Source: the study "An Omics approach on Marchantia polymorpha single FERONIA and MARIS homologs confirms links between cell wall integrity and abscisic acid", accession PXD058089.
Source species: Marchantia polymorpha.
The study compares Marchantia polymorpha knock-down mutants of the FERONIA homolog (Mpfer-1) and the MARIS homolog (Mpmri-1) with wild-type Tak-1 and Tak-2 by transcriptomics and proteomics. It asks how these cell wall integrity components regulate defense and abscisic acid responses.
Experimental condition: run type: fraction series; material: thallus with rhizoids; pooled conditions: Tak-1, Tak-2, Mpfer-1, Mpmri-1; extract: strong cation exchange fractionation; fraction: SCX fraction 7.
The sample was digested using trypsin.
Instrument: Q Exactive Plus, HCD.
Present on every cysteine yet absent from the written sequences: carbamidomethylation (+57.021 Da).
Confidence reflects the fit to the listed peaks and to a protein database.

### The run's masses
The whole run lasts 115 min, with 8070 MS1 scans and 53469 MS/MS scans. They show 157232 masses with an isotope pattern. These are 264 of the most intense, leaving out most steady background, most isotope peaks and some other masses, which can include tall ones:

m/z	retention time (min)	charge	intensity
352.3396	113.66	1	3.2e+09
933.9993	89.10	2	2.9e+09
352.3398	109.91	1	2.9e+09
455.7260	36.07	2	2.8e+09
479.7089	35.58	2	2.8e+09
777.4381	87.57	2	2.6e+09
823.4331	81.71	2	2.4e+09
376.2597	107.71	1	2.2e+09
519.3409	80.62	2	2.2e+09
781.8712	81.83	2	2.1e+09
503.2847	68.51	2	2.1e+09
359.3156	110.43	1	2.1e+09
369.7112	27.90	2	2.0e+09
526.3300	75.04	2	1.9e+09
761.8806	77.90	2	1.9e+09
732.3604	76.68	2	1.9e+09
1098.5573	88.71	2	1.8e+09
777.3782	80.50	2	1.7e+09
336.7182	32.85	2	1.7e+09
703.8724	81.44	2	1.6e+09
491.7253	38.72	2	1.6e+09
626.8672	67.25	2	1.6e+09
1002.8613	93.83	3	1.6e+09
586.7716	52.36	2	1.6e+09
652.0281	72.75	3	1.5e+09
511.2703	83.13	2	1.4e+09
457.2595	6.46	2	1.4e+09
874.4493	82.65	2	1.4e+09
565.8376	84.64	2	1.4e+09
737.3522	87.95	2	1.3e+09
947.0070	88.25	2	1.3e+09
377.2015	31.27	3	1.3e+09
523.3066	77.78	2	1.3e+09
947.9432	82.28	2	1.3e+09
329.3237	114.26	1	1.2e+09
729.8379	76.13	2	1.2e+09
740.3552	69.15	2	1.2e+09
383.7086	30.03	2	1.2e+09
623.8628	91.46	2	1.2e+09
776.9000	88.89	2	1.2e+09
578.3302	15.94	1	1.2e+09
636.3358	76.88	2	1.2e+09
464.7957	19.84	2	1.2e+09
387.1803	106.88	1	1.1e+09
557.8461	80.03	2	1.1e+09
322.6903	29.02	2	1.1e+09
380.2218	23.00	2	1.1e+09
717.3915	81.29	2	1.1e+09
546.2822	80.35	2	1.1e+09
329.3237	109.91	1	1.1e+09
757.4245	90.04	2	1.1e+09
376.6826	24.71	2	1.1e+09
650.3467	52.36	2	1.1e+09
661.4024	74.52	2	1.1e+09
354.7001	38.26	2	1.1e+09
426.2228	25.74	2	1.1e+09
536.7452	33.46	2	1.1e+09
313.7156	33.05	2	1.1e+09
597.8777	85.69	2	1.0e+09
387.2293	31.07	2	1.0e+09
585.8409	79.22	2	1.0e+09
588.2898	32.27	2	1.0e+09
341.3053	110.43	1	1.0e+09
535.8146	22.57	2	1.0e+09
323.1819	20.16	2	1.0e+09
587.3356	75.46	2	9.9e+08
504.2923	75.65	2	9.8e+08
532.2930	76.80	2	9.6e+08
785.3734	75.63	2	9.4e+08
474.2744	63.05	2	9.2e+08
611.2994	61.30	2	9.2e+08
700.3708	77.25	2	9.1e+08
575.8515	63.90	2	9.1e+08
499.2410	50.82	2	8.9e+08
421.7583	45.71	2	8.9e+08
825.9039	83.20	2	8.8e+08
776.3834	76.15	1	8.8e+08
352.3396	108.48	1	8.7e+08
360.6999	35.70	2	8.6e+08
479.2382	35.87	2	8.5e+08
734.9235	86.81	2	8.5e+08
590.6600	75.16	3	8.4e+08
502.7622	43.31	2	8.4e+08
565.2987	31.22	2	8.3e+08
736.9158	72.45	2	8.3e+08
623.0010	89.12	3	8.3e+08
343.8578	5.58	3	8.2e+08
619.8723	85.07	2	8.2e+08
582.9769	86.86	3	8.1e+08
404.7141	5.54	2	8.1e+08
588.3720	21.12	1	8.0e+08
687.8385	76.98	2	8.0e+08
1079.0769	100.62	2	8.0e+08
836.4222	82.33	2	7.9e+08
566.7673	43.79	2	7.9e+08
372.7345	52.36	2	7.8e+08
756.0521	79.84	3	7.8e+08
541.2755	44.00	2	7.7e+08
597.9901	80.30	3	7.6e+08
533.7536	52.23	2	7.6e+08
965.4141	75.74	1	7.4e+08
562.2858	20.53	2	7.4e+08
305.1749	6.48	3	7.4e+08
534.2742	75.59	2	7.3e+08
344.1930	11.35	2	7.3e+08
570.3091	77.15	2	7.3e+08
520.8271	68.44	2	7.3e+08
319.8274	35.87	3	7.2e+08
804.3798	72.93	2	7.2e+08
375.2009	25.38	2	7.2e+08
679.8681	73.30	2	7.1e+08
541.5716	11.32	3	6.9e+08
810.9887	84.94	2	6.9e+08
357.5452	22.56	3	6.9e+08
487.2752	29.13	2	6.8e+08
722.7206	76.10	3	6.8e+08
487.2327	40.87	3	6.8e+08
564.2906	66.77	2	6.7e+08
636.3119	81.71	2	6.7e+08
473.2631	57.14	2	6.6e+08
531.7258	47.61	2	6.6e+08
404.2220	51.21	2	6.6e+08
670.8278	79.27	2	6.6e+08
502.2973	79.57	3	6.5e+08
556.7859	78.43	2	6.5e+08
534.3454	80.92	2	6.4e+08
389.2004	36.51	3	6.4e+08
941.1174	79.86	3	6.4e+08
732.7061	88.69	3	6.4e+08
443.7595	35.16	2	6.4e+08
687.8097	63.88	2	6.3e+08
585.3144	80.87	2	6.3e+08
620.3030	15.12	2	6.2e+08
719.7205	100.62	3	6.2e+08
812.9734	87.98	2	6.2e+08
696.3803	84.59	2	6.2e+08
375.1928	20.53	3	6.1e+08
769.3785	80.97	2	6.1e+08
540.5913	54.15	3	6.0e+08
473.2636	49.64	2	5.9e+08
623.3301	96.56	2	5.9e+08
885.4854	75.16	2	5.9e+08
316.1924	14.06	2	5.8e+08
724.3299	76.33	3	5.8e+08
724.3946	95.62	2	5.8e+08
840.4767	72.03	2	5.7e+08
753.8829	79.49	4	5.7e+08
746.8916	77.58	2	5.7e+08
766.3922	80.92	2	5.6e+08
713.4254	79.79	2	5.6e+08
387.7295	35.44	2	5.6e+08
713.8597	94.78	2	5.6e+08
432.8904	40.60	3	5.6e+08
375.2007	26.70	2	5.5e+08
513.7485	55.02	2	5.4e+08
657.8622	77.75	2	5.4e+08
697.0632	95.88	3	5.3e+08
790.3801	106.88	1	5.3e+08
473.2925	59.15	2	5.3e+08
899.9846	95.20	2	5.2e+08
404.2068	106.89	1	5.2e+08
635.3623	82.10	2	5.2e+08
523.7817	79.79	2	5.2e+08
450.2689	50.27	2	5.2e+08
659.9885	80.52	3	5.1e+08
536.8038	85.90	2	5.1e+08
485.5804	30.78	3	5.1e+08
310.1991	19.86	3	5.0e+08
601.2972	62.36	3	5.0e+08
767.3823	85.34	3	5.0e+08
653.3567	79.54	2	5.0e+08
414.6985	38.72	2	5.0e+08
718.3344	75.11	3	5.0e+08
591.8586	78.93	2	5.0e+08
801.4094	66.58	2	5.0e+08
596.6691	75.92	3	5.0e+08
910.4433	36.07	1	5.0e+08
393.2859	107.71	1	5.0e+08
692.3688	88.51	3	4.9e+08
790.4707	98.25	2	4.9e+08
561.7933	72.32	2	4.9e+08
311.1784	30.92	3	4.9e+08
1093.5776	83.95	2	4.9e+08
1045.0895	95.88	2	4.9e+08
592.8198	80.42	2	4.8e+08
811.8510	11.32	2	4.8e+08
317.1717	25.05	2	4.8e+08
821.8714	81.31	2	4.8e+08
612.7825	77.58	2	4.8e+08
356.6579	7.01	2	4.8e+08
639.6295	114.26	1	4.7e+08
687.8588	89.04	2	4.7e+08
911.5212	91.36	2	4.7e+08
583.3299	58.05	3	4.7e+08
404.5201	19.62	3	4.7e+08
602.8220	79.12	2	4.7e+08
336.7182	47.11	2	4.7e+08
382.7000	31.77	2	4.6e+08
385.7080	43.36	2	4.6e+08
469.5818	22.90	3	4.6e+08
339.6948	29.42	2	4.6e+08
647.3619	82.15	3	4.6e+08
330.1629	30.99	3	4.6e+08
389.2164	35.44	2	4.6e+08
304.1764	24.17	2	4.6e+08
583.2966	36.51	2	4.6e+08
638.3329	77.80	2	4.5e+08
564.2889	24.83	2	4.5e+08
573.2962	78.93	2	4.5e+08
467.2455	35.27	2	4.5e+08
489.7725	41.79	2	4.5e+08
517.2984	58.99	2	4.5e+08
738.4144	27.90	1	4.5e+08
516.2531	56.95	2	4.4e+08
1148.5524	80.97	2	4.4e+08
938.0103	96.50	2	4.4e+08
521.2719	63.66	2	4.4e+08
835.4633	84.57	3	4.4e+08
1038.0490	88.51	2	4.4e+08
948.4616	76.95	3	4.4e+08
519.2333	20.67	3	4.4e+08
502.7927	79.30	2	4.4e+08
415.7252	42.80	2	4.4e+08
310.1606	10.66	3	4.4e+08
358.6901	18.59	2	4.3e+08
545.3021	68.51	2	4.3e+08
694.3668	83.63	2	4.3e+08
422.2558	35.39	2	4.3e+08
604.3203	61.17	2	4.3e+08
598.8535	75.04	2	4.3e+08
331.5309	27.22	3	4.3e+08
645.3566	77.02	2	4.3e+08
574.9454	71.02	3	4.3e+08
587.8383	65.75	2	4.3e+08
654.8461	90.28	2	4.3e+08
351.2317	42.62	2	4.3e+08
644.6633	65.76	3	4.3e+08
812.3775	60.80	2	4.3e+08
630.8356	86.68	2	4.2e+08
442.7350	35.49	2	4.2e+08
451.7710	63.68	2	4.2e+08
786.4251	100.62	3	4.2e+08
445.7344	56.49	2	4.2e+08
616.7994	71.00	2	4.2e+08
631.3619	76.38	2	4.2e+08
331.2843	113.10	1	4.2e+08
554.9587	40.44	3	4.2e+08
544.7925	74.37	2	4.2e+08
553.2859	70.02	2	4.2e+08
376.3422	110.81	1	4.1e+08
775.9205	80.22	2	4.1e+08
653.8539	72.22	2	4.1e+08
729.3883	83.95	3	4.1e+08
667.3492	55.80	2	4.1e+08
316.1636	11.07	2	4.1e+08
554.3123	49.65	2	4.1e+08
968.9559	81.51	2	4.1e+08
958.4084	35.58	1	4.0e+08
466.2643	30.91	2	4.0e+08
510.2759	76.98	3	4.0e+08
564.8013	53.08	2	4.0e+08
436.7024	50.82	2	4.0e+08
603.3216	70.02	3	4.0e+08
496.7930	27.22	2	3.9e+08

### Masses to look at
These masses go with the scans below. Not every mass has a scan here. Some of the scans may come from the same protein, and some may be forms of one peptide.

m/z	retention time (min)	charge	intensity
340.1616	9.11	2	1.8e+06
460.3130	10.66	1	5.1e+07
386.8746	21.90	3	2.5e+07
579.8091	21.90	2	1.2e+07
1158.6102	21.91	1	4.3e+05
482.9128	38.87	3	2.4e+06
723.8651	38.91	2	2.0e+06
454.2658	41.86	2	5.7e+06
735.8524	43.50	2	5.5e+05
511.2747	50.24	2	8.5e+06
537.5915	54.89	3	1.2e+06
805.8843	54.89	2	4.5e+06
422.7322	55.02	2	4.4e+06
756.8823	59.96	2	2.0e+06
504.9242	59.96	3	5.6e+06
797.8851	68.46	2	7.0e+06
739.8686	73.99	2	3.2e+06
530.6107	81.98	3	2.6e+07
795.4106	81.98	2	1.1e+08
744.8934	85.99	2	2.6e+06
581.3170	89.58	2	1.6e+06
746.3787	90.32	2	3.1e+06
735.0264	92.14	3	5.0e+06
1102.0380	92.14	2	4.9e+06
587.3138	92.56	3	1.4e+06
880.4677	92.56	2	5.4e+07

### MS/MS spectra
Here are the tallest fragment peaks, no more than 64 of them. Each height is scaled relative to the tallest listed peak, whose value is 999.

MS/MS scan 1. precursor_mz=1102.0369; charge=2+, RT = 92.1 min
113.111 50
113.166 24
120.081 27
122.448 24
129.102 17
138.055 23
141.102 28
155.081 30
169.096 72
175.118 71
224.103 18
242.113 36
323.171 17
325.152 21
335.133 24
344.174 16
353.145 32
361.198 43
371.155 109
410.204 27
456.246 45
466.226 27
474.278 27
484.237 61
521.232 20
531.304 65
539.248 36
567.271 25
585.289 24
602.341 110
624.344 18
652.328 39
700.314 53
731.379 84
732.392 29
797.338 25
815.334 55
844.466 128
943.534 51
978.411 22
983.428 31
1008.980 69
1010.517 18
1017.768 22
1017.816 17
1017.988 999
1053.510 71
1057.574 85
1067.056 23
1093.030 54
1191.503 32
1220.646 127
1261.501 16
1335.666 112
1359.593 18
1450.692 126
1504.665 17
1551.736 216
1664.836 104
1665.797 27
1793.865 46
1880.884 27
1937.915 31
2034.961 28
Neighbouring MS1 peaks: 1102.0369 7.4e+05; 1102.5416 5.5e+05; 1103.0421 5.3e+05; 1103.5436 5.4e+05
Identified fragments: y(18)++ at 1017.988, y(13)+ at 1551.736, y(7)+ at 844.466, y(10)+ at 1220.646, y(12)+ at 1450.692, y(11)+ at 1335.666, y(5)+ at 602.341, internal PGSE at 371.155, y(14)+ at 1664.836, y(9)+ at 1057.574, y(6)+ at 731.379, b(2)+ at 169.096, y(1)+ at 175.118, y(19)++ at 1053.510, y(18)-H2O++ at 1008.980, y(4)+ at 531.304, internal PGSEL at 484.237, p-H2O++ at 1093.030, y(8)+ at 943.534, y(15)+ at 1793.865, internal NVLE at 456.246, y(2)+ at 361.198, b(7)+ at 652.328, internal PGS at 242.113, b(6)+ at 539.248, y(17)+ at 1937.915, b(10)+ at 983.428, internal PG at 155.081, y(18)+ at 2034.961, a(2)+ at 141.102, b(5)+ at 410.204, y(3)+ at 474.278, y(16)+ at 1880.884, internal PGSELT at 585.289, b(6)-H2O+ at 521.232, b(13)+ at 1359.593, internal PGS-H2O at 224.103, b(4)+ at 323.171, y(2)-NH3+ at 344.174
Possible sequences:
* PAPGSELTDDYNVLEAGLWR 99%
Source protein: Aminomethyltransferase folate-binding domain-containing protein (AXG93_1615s1060, A0A176VVK8)

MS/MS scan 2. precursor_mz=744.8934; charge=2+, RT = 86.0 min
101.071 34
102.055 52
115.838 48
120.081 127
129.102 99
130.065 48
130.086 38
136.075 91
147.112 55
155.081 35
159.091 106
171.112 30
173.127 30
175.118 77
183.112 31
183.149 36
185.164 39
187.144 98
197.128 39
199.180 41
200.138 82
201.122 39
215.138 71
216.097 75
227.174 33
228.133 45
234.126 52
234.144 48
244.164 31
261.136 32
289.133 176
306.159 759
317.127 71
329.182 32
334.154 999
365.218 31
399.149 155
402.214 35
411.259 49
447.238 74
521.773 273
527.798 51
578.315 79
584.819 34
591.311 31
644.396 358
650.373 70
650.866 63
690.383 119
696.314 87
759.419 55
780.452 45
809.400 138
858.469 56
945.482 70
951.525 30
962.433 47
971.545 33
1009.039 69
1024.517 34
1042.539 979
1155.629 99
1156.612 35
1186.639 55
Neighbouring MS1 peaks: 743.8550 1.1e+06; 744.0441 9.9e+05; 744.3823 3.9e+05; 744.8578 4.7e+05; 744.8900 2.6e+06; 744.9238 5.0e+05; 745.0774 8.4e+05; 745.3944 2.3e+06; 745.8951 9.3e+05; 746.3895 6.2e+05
Identified fragments: b(2)+ at 334.154, y(10)+ at 1042.539, a(2)+ at 306.159, y(6)+ at 644.396, y(10)++ at 521.773, internal PGED at 399.149, imm(F) at 120.081, imm(W) at 159.091, y(1)-H2O+ at 129.102, y(11)+ at 1155.629, y(11)++ at 578.315, b(3)+ at 447.238, y(9)+ at 945.482, y(7)+ at 759.419, y(1)+ at 147.112, imm(E) at 102.055, internal PSLI at 411.259, y(2)+ at 234.144, internal LI-CO at 199.180, internal SL at 201.122, y(1)-NH3+ at 130.086, internal PG at 155.081, internal LI at 227.174, internal SL-H2O at 183.112, internal SL-CO at 173.127
Possible sequences:
* WFIPGEDPSLISK 99%
Source protein: AAA+ ATPase domain-containing protein (AXG93_2090s1200, A0A176W9Q2)

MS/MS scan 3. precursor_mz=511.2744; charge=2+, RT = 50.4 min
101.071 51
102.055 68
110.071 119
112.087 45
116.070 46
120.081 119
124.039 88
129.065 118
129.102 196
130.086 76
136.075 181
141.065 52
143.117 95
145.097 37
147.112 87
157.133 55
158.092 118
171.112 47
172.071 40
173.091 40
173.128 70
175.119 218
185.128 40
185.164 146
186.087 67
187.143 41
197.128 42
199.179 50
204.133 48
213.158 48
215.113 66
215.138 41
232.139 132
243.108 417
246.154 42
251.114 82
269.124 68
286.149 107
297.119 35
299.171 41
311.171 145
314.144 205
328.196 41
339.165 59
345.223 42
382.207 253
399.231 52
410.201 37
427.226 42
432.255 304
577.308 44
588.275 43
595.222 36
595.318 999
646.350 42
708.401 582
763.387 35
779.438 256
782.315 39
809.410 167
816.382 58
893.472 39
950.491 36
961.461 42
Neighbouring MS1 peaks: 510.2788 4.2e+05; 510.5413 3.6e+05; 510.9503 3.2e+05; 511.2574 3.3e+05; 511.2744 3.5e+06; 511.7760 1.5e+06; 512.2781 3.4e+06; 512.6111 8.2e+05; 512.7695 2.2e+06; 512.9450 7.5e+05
Identified fragments: y(5)+ at 595.318, y(6)+ at 708.401, b(3)+ at 243.108, y(4)+ at 432.255, y(7)+ at 779.438, y(1)+ at 175.119, b(4)+ at 314.144, imm(Y) at 136.075, y(2)+ at 232.139, y(1)-NH3+ at 158.092, b(2)+ at 129.065, a(4)+ at 286.149, internal IG-CO at 143.117, internal NA at 186.087, a(3)+ at 215.113, internal AL-CO at 157.133, a(5)+ at 399.231, a(2)+ at 101.071, internal IG at 171.112, imm(R-NH3) at 112.087, y(5)-H2O+ at 577.308, y(3)+ at 345.223, b(5)+ at 427.226, internal NAL at 299.171, y(3)-NH3+ at 328.196, internal AL at 185.128, internal GN at 172.071, y(8)+ at 893.472, b(5)-NH3+ at 410.201, b(4)-NH3+ at 297.119
Possible sequences:
* AGNALYSIGR 99%
Source protein: EF-hand domain-containing protein (AXG93_4620s1440, A0A176VWZ9)

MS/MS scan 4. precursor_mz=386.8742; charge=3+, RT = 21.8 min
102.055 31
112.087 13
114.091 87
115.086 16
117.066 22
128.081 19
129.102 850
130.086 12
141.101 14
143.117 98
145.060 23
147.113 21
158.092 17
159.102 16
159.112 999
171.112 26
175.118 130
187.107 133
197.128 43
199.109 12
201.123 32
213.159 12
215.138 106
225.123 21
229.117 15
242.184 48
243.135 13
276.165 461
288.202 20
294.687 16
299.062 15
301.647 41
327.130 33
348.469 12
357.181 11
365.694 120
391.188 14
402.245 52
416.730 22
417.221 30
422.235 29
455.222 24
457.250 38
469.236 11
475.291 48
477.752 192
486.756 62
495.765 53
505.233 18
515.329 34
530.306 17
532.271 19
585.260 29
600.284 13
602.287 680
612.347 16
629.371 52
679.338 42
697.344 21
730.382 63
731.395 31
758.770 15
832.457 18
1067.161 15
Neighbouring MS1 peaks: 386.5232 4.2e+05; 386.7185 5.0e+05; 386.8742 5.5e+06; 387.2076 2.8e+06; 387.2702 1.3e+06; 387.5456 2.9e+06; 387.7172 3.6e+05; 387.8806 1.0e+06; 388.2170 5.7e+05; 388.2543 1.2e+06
Identified fragments: a(2)+ at 159.112, y(5)+ at 602.287, y(2)+ at 276.165, y(8)-H2O++ at 477.752, b(2)+ at 187.107, y(1)+ at 175.118, y(6)++ at 365.694, internal EL-CO at 215.138, y(6)+ at 730.382, y(8)++ at 486.756, internal LK at 242.184, y(5)++ at 301.647, internal PND at 327.130, internal VE-CO at 201.123, imm(E) at 102.055, y(5)-NH3+ at 585.260, y(7)++ at 422.235, internal KPND at 455.222, internal EL-H2O at 225.123, y(4)+ at 505.233, y(1)-NH3+ at 158.092, internal VE at 229.117, y(3)+ at 391.188, internal EL at 243.135, imm(R-NH3) at 112.087, y(6)-NH3++ at 357.181
Possible sequences:
* SVELKPNDTR 99%
Source protein: EF-hand domain-containing protein (AXG93_4620s1440, A0A176VWZ9)

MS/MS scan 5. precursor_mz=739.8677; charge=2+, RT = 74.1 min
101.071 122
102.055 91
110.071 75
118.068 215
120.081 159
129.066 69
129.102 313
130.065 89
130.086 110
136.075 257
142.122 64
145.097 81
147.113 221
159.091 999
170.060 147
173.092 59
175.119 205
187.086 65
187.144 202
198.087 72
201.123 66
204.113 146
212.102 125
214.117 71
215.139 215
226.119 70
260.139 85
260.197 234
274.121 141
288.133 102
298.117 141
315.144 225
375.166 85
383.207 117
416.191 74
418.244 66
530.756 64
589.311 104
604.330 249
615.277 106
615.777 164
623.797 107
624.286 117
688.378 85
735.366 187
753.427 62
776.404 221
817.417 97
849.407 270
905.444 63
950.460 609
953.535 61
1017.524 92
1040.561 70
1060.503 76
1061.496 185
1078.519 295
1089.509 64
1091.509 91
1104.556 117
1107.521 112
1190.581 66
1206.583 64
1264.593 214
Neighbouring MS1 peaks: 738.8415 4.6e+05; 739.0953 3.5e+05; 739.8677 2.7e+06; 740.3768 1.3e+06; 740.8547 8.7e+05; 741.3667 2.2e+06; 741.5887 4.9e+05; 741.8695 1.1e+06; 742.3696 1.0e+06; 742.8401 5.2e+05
Identified fragments: imm(W) at 159.091, y(9)+ at 950.460, y(1)-H2O+ at 129.102, y(10)+ at 1078.519, y(8)+ at 849.407, y(6)+ at 604.330, y(2)+ at 260.197, internal WQ at 315.144, y(1)+ at 147.113, b(2)+ at 215.139, y(11)+ at 1264.593, a(2)+ at 187.144, y(7)+ at 735.366, y(10)-NH3+ at 1061.496, imm(Q) at 101.071, y(11)-NH3++ at 624.286, b(3)-H2O+ at 383.207, y(1)-NH3+ at 130.086, y(11)-H2O++ at 623.797, internal TW at 288.133, internal TW-CO at 260.139, internal TA-CO at 145.097, y(10)-H2O+ at 1060.503, internal TWQ at 416.191, y(10)-H2O++ at 530.756, internal TA at 173.092
Possible sequences:
* LTWQTNMGTADLK 99%
Source protein: Cullin family profile domain-containing protein (AXG93_1175s1200, A0A176VMM1)

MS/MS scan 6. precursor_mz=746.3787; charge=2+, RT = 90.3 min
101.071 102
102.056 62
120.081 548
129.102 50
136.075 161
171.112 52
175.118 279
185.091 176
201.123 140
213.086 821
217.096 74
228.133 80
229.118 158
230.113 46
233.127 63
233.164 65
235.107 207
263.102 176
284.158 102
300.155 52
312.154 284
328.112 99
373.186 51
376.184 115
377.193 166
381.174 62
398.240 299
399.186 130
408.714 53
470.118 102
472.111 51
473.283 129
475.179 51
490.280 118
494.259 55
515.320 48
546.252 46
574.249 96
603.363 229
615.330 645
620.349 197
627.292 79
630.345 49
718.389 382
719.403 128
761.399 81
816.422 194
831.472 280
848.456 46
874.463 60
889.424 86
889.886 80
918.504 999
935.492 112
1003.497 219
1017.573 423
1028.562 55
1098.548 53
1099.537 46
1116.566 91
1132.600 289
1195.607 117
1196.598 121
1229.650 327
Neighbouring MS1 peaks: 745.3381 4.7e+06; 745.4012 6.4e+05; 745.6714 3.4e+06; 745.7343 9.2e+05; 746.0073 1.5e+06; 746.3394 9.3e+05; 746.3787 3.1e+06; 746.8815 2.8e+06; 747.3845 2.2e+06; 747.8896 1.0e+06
Identified fragments: y(8)+ at 918.504, internal DP at 213.086, y(11)++ at 615.330, imm(F) at 120.081, y(9)+ at 1017.573, y(6)+ at 718.389, y(11)+ at 1229.650, y(10)+ at 1132.600, internal PDV at 312.154, y(7)+ at 831.472, y(1)+ at 175.118, y(5)+ at 603.363, a(2)+ at 235.107, internal DP-CO at 185.091, b(2)+ at 263.102, y(3)+ at 377.193, internal LD at 229.118, internal SL at 201.123, internal PDVS at 399.186, y(4)+ at 490.280, internal DPD at 328.112, b(5)+ at 574.249, internal PDVSLD at 627.292, b(4)+ at 475.179, a(5)+ at 546.252
Possible sequences:
* FDPDVSLDIIAMR 99%
Source protein: AAA+ ATPase domain-containing protein (AXG93_2090s1200, A0A176W9Q2)

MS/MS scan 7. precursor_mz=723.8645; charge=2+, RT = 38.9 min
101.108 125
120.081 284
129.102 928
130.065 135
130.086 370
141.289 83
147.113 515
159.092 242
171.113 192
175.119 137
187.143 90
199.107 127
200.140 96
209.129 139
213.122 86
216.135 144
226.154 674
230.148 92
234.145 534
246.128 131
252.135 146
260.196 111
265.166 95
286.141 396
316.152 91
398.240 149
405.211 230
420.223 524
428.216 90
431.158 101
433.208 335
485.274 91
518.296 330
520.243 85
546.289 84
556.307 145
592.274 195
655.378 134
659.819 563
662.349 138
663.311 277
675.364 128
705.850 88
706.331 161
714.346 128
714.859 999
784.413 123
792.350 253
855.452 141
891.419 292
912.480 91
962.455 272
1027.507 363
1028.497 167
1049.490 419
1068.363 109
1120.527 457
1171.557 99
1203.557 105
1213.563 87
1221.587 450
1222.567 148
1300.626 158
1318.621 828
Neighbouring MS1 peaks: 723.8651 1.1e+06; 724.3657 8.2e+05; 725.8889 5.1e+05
Identified fragments: p-H2O++ at 714.859, y(1)-H2O+ at 129.102, y(13)+ at 1318.621, b(2)+ at 226.154, y(13)++ at 659.819, y(2)+ at 234.145, y(3)+ at 420.223, y(1)+ at 147.113, y(11)+ at 1120.527, y(12)+ at 1221.587, y(10)+ at 1049.490, y(1)-NH3+ at 130.086, b(11)+ at 1027.507, y(8)+ at 891.419, y(6)+ at 663.311, y(9)+ at 962.455, y(7)+ at 792.350, imm(W) at 159.092, y(5)+ at 592.274, internal AV at 171.113, b(13)+ at 1300.626, b(4)+ at 398.240, b(6)+ at 556.307, y(2)-H2O+ at 216.135, b(9)+ at 855.452, b(2)-NH3+ at 209.129, b(7)+ at 655.378, internal PT at 199.107, a(1)+ at 101.108, b(8)+ at 784.413, y(12)-H2O+ at 1203.557, b(5)+ at 485.274, b(10)+ at 912.480, internal PTASA at 428.216
Possible sequences:
* KPTASAVEAGDWSK 99%
Source protein: EF-hand domain-containing protein (AXG93_4620s1440, A0A176VWZ9)

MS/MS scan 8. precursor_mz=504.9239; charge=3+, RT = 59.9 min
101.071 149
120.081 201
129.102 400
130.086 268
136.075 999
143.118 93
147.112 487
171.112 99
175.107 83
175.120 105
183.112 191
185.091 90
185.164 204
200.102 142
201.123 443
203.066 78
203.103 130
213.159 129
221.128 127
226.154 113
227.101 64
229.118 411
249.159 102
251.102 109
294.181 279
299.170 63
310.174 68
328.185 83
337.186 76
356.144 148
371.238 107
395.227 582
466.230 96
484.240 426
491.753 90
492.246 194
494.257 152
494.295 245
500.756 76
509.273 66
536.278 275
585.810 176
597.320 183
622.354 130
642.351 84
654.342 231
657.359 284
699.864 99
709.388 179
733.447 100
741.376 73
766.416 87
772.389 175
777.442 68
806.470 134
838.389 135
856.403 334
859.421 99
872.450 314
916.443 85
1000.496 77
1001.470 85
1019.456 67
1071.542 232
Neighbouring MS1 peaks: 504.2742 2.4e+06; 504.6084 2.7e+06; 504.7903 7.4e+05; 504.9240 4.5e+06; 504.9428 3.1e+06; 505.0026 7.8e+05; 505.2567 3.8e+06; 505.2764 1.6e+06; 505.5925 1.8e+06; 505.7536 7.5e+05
Identified fragments: imm(Y) at 136.075, y(3)+ at 395.227, y(1)+ at 147.112, internal VT at 201.123, b(4)+ at 484.240, y(1)-H2O+ at 129.102, b(8)+ at 856.403, y(5)+ at 657.359, y(2)+ at 294.181, y(1)-NH3+ at 130.086, y(4)+ at 494.295, b(6)+ at 654.342, imm(F) at 120.081, internal VT-H2O at 183.112, b(5)+ at 597.320, y(6)+ at 772.389, internal PEE at 356.144, b(8)-H2O+ at 838.389, b(2)+ at 226.154, y(7)+ at 859.421, internal LG at 171.112, b(4)-H2O+ at 466.230, internal LG-CO at 143.118, y(8)+ at 916.443, internal SD at 203.066, b(3)-H2O+ at 337.186, b(7)+ at 741.376, b(9)+ at 1019.456, internal PE at 227.101
Possible sequences:
* KPEELGSDYVTFK 99%
Source protein: EF-hand domain-containing protein (AXG93_4620s1440, A0A176VWZ9)
Probable co-eluting peptide: LDIVAQYSKPSYK [z=3] - b(2)+ at 229.118, y(2)+ at 310.174, y(4)+ at 494.257, y(5)+ at 622.354, y(6)+ at 709.388, y(7)+ at 872.450, y(9)+ at 1071.542

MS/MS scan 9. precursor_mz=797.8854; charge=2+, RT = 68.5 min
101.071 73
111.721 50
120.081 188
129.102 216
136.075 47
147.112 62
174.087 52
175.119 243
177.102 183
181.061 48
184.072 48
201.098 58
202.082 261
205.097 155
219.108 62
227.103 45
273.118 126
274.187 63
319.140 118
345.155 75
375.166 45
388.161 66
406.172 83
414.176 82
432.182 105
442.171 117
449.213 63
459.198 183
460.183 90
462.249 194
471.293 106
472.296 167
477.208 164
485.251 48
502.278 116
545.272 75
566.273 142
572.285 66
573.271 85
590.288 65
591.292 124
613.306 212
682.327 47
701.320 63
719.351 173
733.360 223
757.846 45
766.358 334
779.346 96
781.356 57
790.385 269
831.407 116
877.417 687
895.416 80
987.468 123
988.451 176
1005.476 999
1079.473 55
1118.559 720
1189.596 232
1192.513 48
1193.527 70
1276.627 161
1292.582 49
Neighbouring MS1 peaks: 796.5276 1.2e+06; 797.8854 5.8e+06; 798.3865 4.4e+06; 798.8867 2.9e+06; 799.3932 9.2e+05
Identified fragments: y(9)+ at 1005.476, y(10)+ at 1118.559, y(8)+ at 877.417, y(7)+ at 790.385, internal NS at 202.082, y(1)+ at 175.119, y(11)+ at 1189.596, y(4)+ at 462.249, imm(F) at 120.081, a(2)+ at 177.102, b(5)-H2O+ at 459.198, y(9)-NH3+ at 988.451, y(6)+ at 719.351, b(5)+ at 477.208, y(12)+ at 1276.627, b(2)+ at 205.097, internal NSA at 273.118, y(5)+ at 591.292, b(3)+ at 319.140, b(5)-NH3+ at 460.183, b(6)-NH3+ at 573.271, b(4)+ at 406.172, imm(Q) at 101.071, b(6)-H2O+ at 572.285, b(4)-H2O+ at 388.161, b(6)+ at 590.288, a(5)+ at 449.213, y(2)+ at 274.187, b(7)-NH3+ at 701.320, internal NS-CO at 174.087, internal NS-H2O at 184.072
Possible sequences:
* GFNSAIQSAQEGMVR 99%
Source protein: EF-hand domain-containing protein (AXG93_4620s1440, A0A176VWZ9)

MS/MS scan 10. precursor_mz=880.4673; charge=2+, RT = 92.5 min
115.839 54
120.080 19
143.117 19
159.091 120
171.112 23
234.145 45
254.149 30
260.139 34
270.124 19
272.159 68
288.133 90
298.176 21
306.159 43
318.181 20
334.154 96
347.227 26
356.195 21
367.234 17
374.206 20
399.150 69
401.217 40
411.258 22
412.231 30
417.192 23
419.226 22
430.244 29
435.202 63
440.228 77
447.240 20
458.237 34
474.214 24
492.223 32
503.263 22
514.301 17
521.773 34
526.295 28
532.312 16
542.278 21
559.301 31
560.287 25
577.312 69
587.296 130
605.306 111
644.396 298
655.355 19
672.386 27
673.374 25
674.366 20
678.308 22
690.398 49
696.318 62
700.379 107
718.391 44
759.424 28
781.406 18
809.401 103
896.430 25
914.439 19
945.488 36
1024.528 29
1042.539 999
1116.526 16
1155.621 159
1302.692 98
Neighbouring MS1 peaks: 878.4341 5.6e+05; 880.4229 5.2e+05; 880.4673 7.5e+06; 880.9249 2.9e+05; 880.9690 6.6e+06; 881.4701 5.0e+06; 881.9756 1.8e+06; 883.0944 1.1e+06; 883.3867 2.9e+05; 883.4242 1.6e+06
Compared with scan 2, this peptide measures about 271.15 Da heavier. Shared peaks include scan 2's y(2)+, y(6)+, y(7)+, y(9)+, y(10)+, y(10)++ and y(11)+. Moved by the same mass: that scan's b(2)+ to 605.306 (b(5)+ here), b(3)+ to 718.391 (b(6)+ here).
Identified fragments: y(10)+ at 1042.539, y(6)+ at 644.396, y(11)+ at 1155.621, b(5)-H2O+ at 587.296, imm(W) at 159.091, b(5)+ at 605.306, b(6)-H2O+ at 700.379, y(12)+ at 1302.692, internal WF at 334.154, internal TW at 288.133, b(4)-H2O+ at 440.228, a(5)+ at 577.312, internal PGED at 399.150, b(3)+ at 272.159, internal TWF at 435.202, a(6)+ at 690.398, y(2)+ at 234.145, b(6)+ at 718.391, internal WF-CO at 306.159, internal LTW at 401.217, y(9)+ at 945.488, y(10)++ at 521.773, b(4)+ at 458.237, internal TW-CO at 260.139, b(3)-H2O+ at 254.149, y(10)-H2O+ at 1024.528, a(4)+ at 430.244, y(7)+ at 759.424, y(3)+ at 347.227, internal TWF-H2O at 417.192, b(2)+ at 171.112, internal PSLI at 411.258, internal PSL at 298.176, internal WFI at 447.240, internal TW-H2O at 270.124, a(2)+ at 143.117, imm(F) at 120.080, b(10)+ at 1116.526
Possible sequences:
* GLTWFIPGEDPSLISK 99%
Source protein: AAA+ ATPase domain-containing protein (AXG93_2090s1200, A0A176W9Q2)

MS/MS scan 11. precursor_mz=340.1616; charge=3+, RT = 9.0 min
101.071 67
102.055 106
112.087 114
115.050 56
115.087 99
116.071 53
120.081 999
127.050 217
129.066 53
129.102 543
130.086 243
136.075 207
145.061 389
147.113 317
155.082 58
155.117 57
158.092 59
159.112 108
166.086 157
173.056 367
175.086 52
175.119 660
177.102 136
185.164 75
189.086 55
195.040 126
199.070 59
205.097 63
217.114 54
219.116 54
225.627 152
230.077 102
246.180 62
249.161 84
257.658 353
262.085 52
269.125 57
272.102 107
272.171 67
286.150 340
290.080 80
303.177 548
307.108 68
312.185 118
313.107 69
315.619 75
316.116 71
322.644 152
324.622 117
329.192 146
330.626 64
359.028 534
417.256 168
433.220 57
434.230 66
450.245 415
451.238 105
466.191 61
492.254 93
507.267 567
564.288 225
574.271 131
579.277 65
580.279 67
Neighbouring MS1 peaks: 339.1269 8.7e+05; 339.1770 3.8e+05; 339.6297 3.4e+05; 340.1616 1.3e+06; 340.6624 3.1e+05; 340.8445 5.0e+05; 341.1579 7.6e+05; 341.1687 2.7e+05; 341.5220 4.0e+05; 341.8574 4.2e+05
Identified fragments: y(1)+ at 175.119, y(5)++ at 257.658, y(4)+ at 417.256, imm(R-NH3) at 112.087, imm(E) at 102.055, b(2)+ at 290.080, y(1)-NH3+ at 158.092, a(2)+ at 262.085
Possible sequences:
* CEVDPGGKR isolated at M+1 40%
Source protein: CAP-Gly domain-containing protein (AXG93_4907s1000, A0A176WIE8), if the peptide is right

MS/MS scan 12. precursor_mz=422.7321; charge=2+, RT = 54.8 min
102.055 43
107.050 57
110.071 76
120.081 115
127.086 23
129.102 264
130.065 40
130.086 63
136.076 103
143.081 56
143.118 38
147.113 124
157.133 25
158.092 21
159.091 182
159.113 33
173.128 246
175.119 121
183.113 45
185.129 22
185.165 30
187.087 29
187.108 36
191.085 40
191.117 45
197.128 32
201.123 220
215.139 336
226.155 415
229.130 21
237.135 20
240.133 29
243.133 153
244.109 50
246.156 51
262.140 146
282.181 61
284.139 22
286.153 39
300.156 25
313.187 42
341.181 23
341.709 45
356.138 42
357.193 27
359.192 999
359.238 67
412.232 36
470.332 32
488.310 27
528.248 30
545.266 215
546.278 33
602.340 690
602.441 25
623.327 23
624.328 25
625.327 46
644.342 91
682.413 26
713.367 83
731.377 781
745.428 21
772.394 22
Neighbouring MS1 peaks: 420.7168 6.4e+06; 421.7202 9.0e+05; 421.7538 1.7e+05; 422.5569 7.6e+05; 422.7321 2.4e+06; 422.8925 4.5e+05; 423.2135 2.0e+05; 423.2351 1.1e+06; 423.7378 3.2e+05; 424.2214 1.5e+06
Identified fragments: y(3)+ at 359.192, y(6)+ at 731.377, internal PK at 226.155, a(2)+ at 173.128, b(2)+ at 201.123, y(4)+ at 545.266, imm(W) at 159.091, y(2)+ at 262.140, y(5)+ at 644.342, y(6)-H2O+ at 713.367, b(3)-H2O+ at 282.181, b(2)-H2O+ at 183.113, internal VW at 286.153, internal WPK at 412.232, internal SV at 187.108, internal SV-CO at 159.113, y(4)-NH3+ at 528.248, y(3)-H2O+ at 341.181, internal WP at 284.139
Possible sequences:
* ISVWPKD 90%
Source protein: Uncharacterized protein (AXG93_1130s1750, A0A176VHW9)

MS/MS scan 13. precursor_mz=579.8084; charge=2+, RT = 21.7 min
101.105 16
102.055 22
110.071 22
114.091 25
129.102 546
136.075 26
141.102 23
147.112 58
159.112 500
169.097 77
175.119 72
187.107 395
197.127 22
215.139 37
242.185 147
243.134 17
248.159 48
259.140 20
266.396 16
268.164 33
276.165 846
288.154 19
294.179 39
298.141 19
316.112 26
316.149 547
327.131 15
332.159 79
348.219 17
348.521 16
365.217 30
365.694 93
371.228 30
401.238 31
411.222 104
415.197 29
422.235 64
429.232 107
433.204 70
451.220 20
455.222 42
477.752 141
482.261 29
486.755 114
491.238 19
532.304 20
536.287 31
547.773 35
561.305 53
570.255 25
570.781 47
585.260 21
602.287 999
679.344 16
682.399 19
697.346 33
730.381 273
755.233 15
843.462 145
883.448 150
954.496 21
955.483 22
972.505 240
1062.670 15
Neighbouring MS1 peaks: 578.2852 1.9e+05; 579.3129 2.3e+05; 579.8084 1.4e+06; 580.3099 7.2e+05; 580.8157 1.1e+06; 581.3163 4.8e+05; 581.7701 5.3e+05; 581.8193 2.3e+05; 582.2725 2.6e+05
Same neutral mass as scan 4, in a different charge state and at about the same time. Recurring here: scan 4's b(2)+, y(1)+, y(2)+, y(5)+, y(6)+, y(6)++, y(7)++ and y(8)++.
Identified fragments: y(5)+ at 602.287, y(2)+ at 276.165, b(3)+ at 316.149, a(2)+ at 159.112, b(2)+ at 187.107, y(6)+ at 730.381, y(8)+ at 972.505, b(8)+ at 883.448, internal LK at 242.185, y(7)+ at 843.462, y(8)-H2O++ at 477.752, y(8)++ at 486.755, b(4)+ at 429.232, b(4)-H2O+ at 411.222, y(6)++ at 365.694, b(2)-H2O+ at 169.097, y(1)+ at 175.119, y(7)++ at 422.235, internal KPND at 455.222, internal EL-CO at 215.139, y(9)++ at 536.287, a(4)+ at 401.238, internal ELK at 371.228, y(8)-NH3+ at 955.483, imm(E) at 102.055, y(5)-NH3+ at 585.260, y(8)-H2O+ at 954.496, y(2)-NH3+ at 259.140, a(3)+ at 288.154, b(3)-H2O+ at 298.141, internal EL at 243.134, imm(K) at 101.105, internal PND at 327.131
Possible sequences:
* SVELKPNDTR 99%
Source protein: EF-hand domain-containing protein (AXG93_4620s1440, A0A176VWZ9)

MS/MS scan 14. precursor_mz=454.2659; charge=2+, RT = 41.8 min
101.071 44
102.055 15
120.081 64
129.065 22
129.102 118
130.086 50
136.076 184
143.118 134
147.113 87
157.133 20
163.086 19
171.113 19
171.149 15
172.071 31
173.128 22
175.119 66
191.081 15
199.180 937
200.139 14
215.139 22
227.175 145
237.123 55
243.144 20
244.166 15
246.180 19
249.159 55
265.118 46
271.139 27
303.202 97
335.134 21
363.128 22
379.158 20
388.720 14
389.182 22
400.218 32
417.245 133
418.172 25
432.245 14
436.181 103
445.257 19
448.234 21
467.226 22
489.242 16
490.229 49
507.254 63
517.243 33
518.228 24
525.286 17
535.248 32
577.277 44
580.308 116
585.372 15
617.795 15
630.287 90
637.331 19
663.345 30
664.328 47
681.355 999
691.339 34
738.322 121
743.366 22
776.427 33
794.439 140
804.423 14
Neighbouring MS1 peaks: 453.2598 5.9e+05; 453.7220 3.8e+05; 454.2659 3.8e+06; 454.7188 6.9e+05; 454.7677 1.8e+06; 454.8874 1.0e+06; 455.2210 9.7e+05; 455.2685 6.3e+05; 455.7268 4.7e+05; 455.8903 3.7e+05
Identified fragments: y(6)+ at 681.355, a(2)+ at 199.180, imm(Y) at 136.076, b(2)+ at 227.175, y(7)+ at 794.439, y(4)+ at 417.245, y(1)-H2O+ at 129.102, y(5)+ at 580.308, internal TYNG at 436.181, y(3)+ at 303.202, y(1)+ at 147.113, internal TY-CO at 237.123, y(1)-NH3+ at 130.086, y(6)-NH3+ at 664.328, internal TY at 265.118, y(7)-H2O+ at 776.427, y(4)-NH3+ at 400.218, internal NG at 172.071, y(6)-H2O+ at 663.345, internal NGV at 271.139, internal IT at 215.139, internal YNG at 335.134, internal TYN at 379.158, y(2)+ at 246.180, p-H2O++ at 445.257, y(7)-H2O++ at 388.720
Possible sequences:
* LITYNGVK 99%
Source protein: Aminomethyltransferase folate-binding domain-containing protein (AXG93_1615s1060, A0A176VVK8)

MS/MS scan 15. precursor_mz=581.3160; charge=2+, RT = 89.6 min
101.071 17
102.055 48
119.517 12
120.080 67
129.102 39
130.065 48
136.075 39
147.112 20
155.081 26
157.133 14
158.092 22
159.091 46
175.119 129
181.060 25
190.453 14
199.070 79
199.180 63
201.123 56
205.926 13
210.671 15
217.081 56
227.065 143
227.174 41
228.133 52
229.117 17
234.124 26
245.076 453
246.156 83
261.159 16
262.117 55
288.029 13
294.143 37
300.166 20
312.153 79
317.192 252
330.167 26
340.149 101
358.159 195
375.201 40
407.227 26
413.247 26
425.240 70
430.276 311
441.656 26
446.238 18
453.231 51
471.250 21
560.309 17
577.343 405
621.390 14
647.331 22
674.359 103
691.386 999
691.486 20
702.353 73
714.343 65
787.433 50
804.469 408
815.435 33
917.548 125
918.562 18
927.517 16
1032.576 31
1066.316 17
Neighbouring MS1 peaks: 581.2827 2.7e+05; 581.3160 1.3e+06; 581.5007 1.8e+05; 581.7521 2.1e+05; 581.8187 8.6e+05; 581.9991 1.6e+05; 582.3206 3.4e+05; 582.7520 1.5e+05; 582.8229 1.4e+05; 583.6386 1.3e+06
Identified fragments: y(6)+ at 691.386, b(2)+ at 245.076, y(7)+ at 804.469, y(5)+ at 577.343, y(4)+ at 430.276, y(3)+ at 317.192, b(3)+ at 358.159, b(2)-H2O+ at 227.065, y(1)+ at 175.119, y(8)+ at 917.548, y(6)-NH3+ at 674.359, b(3)-H2O+ at 340.149, y(2)+ at 246.156, imm(F) at 120.080, b(6)-H2O+ at 714.343, internal LL-CO at 199.180, internal DL-CO at 201.123, a(2)+ at 217.081, internal NF at 262.117, internal LN at 228.133, b(4)-H2O+ at 453.231, a(1)+ at 102.055, internal LL at 227.174, internal LNF at 375.201, y(9)+ at 1032.576, a(3)+ at 330.167, internal NF-CO at 234.124, y(4)-NH3+ at 413.247, y(1)-NH3+ at 158.092, y(3)-NH3+ at 300.166, internal NFLA at 446.238, internal DL at 229.117, internal FL at 261.159
Possible sequences:
* EDLLNFLAAR 99%
Source protein: Uncharacterized protein (AXG93_1154s1770, A0A176WSZ3)

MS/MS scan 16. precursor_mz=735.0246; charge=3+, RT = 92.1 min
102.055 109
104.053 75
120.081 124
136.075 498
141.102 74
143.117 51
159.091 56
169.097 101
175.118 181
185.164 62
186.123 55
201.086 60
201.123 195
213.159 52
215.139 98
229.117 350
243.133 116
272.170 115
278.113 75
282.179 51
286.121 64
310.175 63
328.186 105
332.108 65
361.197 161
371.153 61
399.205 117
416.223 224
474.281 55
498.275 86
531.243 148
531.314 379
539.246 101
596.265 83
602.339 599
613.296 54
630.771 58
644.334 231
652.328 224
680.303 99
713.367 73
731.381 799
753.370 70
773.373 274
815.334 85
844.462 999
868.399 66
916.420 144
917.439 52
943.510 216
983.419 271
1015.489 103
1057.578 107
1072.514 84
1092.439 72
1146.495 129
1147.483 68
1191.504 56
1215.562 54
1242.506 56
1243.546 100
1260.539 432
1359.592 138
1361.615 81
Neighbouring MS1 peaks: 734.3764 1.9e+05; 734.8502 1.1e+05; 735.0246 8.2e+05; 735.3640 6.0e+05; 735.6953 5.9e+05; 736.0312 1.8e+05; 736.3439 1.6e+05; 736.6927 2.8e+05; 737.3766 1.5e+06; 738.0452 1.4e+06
The same neutral mass as scan 1, at another charge and at about the same time. Shared peaks include scan 1's b(13)+, y(1)+, y(2)+, y(3)+, y(5)+, y(6)+, y(7)+ and y(9)+.
Identified fragments: y(7)+ at 844.462, y(6)+ at 731.381, y(5)+ at 602.339, imm(Y) at 136.075, b(12)+ at 1260.539, b(10)+ at 983.419, b(7)+ at 652.328, y(1)+ at 175.118, y(2)+ at 361.197, b(13)+ at 1359.592, b(11)+ at 1146.495, internal EL at 243.133, imm(E) at 102.055, y(9)+ at 1057.578, b(2)+ at 169.097, b(6)+ at 539.246, internal LT at 215.139, internal YN at 278.113, a(2)+ at 141.102, y(6)-H2O+ at 713.367, b(8)+ at 753.370, b(9)+ at 868.399, internal TDD at 332.108, internal VL-CO at 185.164, internal PGSE at 371.153, internal EA at 201.086, imm(W) at 159.091, b(12)-H2O+ at 1242.506, y(3)+ at 474.281, internal VL at 213.159
Possible sequences:
* PAPGSELTDDYNVLEAGLWR 99%
Source protein: Aminomethyltransferase folate-binding domain-containing protein (AXG93_1615s1060, A0A176VVK8)

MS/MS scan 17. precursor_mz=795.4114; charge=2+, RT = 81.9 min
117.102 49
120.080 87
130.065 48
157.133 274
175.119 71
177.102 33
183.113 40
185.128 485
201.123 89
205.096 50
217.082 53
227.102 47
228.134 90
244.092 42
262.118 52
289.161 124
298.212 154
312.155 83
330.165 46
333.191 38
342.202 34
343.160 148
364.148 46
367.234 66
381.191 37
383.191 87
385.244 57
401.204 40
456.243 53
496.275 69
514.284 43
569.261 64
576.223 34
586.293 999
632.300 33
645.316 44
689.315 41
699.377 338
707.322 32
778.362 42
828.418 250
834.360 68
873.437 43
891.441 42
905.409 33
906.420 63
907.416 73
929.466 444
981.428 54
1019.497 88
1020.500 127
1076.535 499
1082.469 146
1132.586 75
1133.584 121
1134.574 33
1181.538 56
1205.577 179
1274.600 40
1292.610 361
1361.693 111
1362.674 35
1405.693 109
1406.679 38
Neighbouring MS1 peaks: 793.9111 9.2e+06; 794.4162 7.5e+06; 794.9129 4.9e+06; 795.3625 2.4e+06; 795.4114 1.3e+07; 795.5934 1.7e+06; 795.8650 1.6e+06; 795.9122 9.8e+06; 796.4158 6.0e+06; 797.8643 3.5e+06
Identified fragments: y(5)+ at 586.293, y(9)+ at 1076.535, b(2)+ at 185.128, y(8)+ at 929.466, y(11)+ at 1292.610, y(6)+ at 699.377, a(2)+ at 157.133, y(7)+ at 828.418, y(10)+ at 1205.577, b(3)+ at 298.212, y(2)+ at 289.161, y(12)+ at 1405.693, internal LS at 201.123, imm(F) at 120.080, internal LSE-H2O at 312.155, y(1)+ at 175.119, b(5)-H2O+ at 496.275, b(4)-H2O+ at 367.234, y(5)-NH3+ at 569.261, b(4)+ at 385.244, internal SE at 217.082, internal SEF at 364.148, internal LSE at 330.165, b(5)+ at 514.284, b(8)-H2O+ at 873.437, b(8)+ at 891.441, internal EN at 244.092, y(11)-H2O+ at 1274.600, internal LS-H2O at 183.113
Possible sequences:
* AILSEFTEIPAENR 99%
Source protein: AAA+ ATPase domain-containing protein (AXG93_2090s1200, A0A176W9Q2)

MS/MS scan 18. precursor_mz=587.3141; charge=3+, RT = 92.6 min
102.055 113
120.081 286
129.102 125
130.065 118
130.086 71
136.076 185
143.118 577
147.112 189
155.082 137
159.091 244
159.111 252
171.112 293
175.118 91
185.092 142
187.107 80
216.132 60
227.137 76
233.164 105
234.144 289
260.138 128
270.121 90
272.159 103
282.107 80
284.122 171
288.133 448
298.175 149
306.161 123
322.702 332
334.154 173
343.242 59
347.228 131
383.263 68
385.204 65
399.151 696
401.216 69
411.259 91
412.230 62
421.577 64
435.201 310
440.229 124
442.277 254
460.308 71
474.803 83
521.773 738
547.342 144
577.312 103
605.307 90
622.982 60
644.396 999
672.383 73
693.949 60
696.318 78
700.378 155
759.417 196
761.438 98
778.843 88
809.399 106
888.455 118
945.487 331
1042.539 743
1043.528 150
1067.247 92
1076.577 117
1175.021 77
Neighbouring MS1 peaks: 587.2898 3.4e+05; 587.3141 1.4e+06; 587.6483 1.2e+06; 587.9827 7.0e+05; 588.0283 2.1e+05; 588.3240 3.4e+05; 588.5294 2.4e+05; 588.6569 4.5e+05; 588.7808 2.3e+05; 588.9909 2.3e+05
The same neutral mass as scan 10, in a different charge state and at about the same time. Recurring here: scan 10's b(5)+, y(2)+, y(3)+, y(6)+, y(7)+, y(9)+, y(10)+ and y(10)++.
Identified fragments: y(6)+ at 644.396, y(10)+ at 1042.539, y(10)++ at 521.773, internal PGED at 399.151, a(2)+ at 143.118, internal TW at 288.133, y(6)++ at 322.702, y(9)+ at 945.487, internal TWF at 435.201, b(2)+ at 171.112, y(2)+ at 234.144, imm(F) at 120.081, imm(W) at 159.091, y(7)+ at 759.417, y(1)+ at 147.112, internal WF at 334.154, internal PGE at 284.122, b(6)-H2O+ at 700.378, internal PSL at 298.175, y(5)+ at 547.342, internal PS at 185.092, internal PG at 155.082, y(3)+ at 347.228, internal TW-CO at 260.138, y(1)-H2O+ at 129.102, b(4)-H2O+ at 440.229, internal WF-CO at 306.161, y(8)+ at 888.455, imm(E) at 102.055, a(5)+ at 577.312, b(3)+ at 272.159, internal PSLI at 411.259, b(5)+ at 605.307, internal TW-H2O at 270.121, y(1)-NH3+ at 130.086, y(4)+ at 460.308, internal LTW at 401.216, y(2)-H2O+ at 216.132
Possible sequences:
* GLTWFIPGEDPSLISK 99%
Source protein: AAA+ ATPase domain-containing protein (AXG93_2090s1200, A0A176W9Q2)

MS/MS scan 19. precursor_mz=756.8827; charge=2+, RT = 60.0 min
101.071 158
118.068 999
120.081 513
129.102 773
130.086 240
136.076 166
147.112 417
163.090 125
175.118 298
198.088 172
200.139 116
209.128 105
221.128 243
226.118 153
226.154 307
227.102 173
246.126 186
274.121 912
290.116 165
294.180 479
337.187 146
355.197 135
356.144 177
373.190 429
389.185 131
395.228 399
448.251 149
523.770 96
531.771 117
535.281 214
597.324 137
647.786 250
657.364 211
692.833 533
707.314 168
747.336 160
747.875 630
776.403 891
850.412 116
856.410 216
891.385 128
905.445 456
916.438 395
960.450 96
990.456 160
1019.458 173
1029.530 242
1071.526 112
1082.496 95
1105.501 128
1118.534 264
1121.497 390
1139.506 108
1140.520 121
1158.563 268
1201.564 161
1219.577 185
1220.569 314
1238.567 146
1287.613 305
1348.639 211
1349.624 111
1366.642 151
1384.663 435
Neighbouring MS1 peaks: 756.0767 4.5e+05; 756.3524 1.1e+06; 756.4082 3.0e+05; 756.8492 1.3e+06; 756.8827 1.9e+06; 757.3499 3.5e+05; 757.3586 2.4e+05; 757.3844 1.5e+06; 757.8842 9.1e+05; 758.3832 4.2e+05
Same neutral mass as scan 8, in a different charge state and at about the same time. Recurring here: scan 8's b(5)+, b(8)+, b(9)+, y(1)+, y(2)+, y(3)+, y(5)+ and y(8)+.
Identified fragments: y(1)-H2O+ at 129.102, p-H2O++ at 747.875, y(12)++ at 692.833, imm(F) at 120.081, y(2)+ at 294.180, y(12)+ at 1384.663, y(1)+ at 147.112, y(3)+ at 395.228, y(8)+ at 916.438, b(2)+ at 226.154, y(11)+ at 1287.613, y(10)+ at 1158.563, b(10)+ at 1118.534, y(9)+ at 1029.530, y(1)-NH3+ at 130.086, b(8)+ at 856.410, b(12)-H2O+ at 1348.639, y(5)+ at 657.364, b(11)+ at 1219.577, internal PEE at 356.144, internal PE at 227.102, b(9)+ at 1019.458, imm(Y) at 136.076, b(11)-H2O+ at 1201.564, b(12)+ at 1366.642, b(3)-H2O+ at 337.187, b(5)+ at 597.324, b(3)+ at 355.197, b(12)-NH3+ at 1349.624, b(2)-NH3+ at 209.128
Possible sequences:
* KPEELGSDYVTFK 99%
Source protein: EF-hand domain-containing protein (AXG93_4620s1440, A0A176VWZ9)

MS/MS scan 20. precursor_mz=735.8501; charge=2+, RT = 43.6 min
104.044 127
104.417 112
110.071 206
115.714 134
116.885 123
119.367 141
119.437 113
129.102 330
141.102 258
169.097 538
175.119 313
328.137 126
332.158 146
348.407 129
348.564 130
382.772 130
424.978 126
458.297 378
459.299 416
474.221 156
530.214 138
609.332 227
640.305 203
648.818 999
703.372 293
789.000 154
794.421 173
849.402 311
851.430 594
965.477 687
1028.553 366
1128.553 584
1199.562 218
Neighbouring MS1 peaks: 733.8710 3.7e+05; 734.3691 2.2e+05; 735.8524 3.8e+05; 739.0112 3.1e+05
Identified fragments: y(12)++ at 648.818, y(9)+ at 965.477, y(8)+ at 851.430, y(10)+ at 1128.553, internal PA at 169.097, y(1)+ at 175.119, internal PA-CO at 141.102, y(5)+ at 609.332, y(11)+ at 1199.562, y(12)-NH3++ at 640.305, y(7)+ at 794.421, internal PAY at 332.158
Possible sequences:
* SSPAYNGGQTGLYR 99%
Source protein: Uncharacterized protein (AXG93_1154s1770, A0A176WSZ3)

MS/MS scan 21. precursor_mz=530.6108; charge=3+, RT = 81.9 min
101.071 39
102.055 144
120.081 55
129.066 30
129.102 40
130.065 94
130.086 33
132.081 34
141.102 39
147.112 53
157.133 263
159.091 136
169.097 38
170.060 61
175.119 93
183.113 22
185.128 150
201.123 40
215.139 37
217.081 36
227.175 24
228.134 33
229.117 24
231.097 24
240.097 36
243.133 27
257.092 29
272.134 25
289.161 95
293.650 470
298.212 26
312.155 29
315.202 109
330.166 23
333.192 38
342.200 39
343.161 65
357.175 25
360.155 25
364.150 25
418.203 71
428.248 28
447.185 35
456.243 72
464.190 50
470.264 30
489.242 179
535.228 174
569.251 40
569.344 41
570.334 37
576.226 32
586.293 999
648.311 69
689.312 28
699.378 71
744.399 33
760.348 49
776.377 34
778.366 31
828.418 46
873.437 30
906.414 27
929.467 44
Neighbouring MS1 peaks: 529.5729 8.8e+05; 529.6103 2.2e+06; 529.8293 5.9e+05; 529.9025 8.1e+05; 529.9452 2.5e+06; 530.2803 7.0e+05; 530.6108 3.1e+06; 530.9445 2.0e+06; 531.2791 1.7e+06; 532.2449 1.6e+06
Same neutral mass as scan 17, at another charge and at about the same time. The peaks in common include that scan's b(2)+, b(3)+, y(1)+, y(2)+, y(5)+, y(6)+, y(7)+ and y(8)+.
Identified fragments: y(5)+ at 586.293, y(5)++ at 293.650, a(2)+ at 157.133, y(4)+ at 489.242, b(2)+ at 185.128, imm(E) at 102.055, y(2)+ at 289.161, y(1)+ at 175.119, y(3)+ at 418.203, y(6)+ at 699.378, imm(F) at 120.081, y(7)+ at 828.418, y(8)+ at 929.467, internal LS at 201.123, internal PA-CO at 141.102, internal PA at 169.097, internal EI-CO at 215.139, internal SE at 217.081, b(8)-H2O+ at 873.437, internal LSE-H2O at 312.155, internal EI at 243.133, b(3)+ at 298.212, internal SEF at 364.150, y(2)-NH3+ at 272.134, internal TE at 231.097, internal IL at 227.175, internal LSE at 330.166, internal LS-H2O at 183.113
Possible sequences:
* AILSEFTEIPAENR 99%
Source protein: AAA+ ATPase domain-containing protein (AXG93_2090s1200, A0A176W9Q2)

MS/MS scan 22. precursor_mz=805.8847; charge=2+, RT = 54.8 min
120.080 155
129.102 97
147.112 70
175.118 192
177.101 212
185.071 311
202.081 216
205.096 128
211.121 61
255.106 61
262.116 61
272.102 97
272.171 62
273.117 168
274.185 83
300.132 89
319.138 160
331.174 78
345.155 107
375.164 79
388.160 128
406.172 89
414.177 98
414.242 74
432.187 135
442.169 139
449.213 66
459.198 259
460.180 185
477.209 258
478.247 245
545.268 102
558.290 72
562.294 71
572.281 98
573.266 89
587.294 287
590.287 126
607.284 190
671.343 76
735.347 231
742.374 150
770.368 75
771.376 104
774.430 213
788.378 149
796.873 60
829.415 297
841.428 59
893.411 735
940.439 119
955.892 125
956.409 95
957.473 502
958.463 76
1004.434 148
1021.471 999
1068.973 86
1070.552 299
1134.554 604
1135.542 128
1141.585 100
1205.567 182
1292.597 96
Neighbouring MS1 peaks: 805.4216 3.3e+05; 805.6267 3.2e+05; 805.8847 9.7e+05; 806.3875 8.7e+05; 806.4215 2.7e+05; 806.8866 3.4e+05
Against scan 9, this peptide measures about 16.00 Da heavier. Shared peaks include that scan's b(2)+, b(3)+, b(4)+, b(5)+, b(6)+, y(1)+ and y(2)+. Moved by the same mass: that scan's y(4)+ to 478.247, y(5)+ to 607.284, y(6)+ to 735.347, y(8)+ to 893.411, y(9)+ to 1021.471.
Identified fragments: y(9)+ at 1021.471, y(8)+ at 893.411, y(10)+ at 1134.554, y(9)-CH4SO+ at 957.473, y(10)-CH4SO+ at 1070.552, y(8)-CH4SO+ at 829.415, b(5)-H2O+ at 459.198, b(5)+ at 477.209, y(4)+ at 478.247, y(6)+ at 735.347, internal NS at 202.081, a(2)+ at 177.101, y(1)+ at 175.118, y(5)+ at 607.284, b(5)-NH3+ at 460.180, internal NSA at 273.117, b(3)+ at 319.138, imm(F) at 120.080, y(7)-H2O+ at 788.378, y(9)-NH3+ at 1004.434, b(2)+ at 205.096, b(4)-H2O+ at 388.160, b(6)+ at 590.287, y(11)-CH4SO+ at 1141.585, b(6)-H2O+ at 572.281, b(6)-NH3+ at 573.266, b(4)+ at 406.172, y(2)+ at 274.185, y(6)-CH4SO+ at 671.343, y(4)-CH4SO+ at 414.242, a(6)+ at 562.294, a(5)+ at 449.213, internal NSA-H2O at 255.106, internal FN at 262.116, p-H2O++ at 796.873
Possible sequences:
* GFNSAIQSAQEGM(ox)VR 99%
Source protein: EF-hand domain-containing protein (AXG93_4620s1440, A0A176VWZ9)

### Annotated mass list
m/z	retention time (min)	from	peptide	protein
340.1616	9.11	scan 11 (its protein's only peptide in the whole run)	CEVDPGGKR isolated at M+1 (only a guess)	CAP-Gly domain-containing protein (A0A176WIE8), if the peptide is right (rests on one peptide)
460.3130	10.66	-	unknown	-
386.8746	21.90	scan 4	SVELKPNDTR	EF-hand domain-containing protein (A0A176VWZ9)
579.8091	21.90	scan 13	SVELKPNDTR	EF-hand domain-containing protein (A0A176VWZ9)
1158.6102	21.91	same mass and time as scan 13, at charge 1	SVELKPNDTR	EF-hand domain-containing protein (A0A176VWZ9)
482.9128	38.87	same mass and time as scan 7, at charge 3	KPTASAVEAGDWSK	EF-hand domain-containing protein (A0A176VWZ9)
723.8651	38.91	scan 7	KPTASAVEAGDWSK	EF-hand domain-containing protein (A0A176VWZ9)
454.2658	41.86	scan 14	LITYNGVK	Aminomethyltransferase folate-binding domain-containing protein (A0A176VVK8)
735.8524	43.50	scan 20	SSPAYNGGQTGLYR	Uncharacterized protein (A0A176WSZ3)
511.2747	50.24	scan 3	AGNALYSIGR	EF-hand domain-containing protein (A0A176VWZ9)
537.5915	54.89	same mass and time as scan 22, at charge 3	GFNSAIQSAQEGM(ox)VR	EF-hand domain-containing protein (A0A176VWZ9)
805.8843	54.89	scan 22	GFNSAIQSAQEGM(ox)VR	EF-hand domain-containing protein (A0A176VWZ9)
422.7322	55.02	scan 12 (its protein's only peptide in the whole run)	ISVWPKD	Uncharacterized protein (A0A176VHW9) (rests on one peptide)
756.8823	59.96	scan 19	KPEELGSDYVTFK	EF-hand domain-containing protein (A0A176VWZ9)
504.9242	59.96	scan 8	KPEELGSDYVTFK	EF-hand domain-containing protein (A0A176VWZ9)
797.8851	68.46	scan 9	GFNSAIQSAQEGMVR	EF-hand domain-containing protein (A0A176VWZ9)
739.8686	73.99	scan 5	LTWQTNMGTADLK	Cullin family profile domain-containing protein (A0A176VMM1)
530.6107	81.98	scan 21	AILSEFTEIPAENR	AAA+ ATPase domain-containing protein (A0A176W9Q2)
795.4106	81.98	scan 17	AILSEFTEIPAENR	AAA+ ATPase domain-containing protein (A0A176W9Q2)
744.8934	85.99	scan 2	WFIPGEDPSLISK	AAA+ ATPase domain-containing protein (A0A176W9Q2)
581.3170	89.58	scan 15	EDLLNFLAAR	Uncharacterized protein (A0A176WSZ3)
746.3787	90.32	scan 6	FDPDVSLDIIAMR	AAA+ ATPase domain-containing protein (A0A176W9Q2)
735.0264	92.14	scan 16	PAPGSELTDDYNVLEAGLWR	Aminomethyltransferase folate-binding domain-containing protein (A0A176VVK8)
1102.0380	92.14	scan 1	PAPGSELTDDYNVLEAGLWR	Aminomethyltransferase folate-binding domain-containing protein (A0A176VVK8)
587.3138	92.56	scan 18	GLTWFIPGEDPSLISK	AAA+ ATPase domain-containing protein (A0A176W9Q2)
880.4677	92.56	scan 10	GLTWFIPGEDPSLISK	AAA+ ATPase domain-containing protein (A0A176W9Q2)

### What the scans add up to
- Scans 1, 14 and 16: 2 peptides of Aminomethyltransferase folate-binding domain-containing protein (AXG93_1615s1060, A0A176VVK8). These scans cover residues 315-334 and 352-359 of its 437 residues.
- Scans 2, 6, 10, 17, 18 and 21: 4 peptides of AAA+ ATPase domain-containing protein (AXG93_2090s1200, A0A176W9Q2). These scans cover residues 426-438, 529-544 and 676-689 of its 698 residues.
- Scans 3, 4, 7, 8, 9, 13, 19 and 22: 5 peptides of EF-hand domain-containing protein (AXG93_4620s1440, A0A176VWZ9). These scans cover residues 205-218, 236-248, 300-309, 314-323 and 534-548 of its 857 residues.
- Scans 15 and 20: 2 peptides of Uncharacterized protein (AXG93_1154s1770, A0A176WSZ3). These scans cover residues 182-195 and 210-219 of its 490 residues.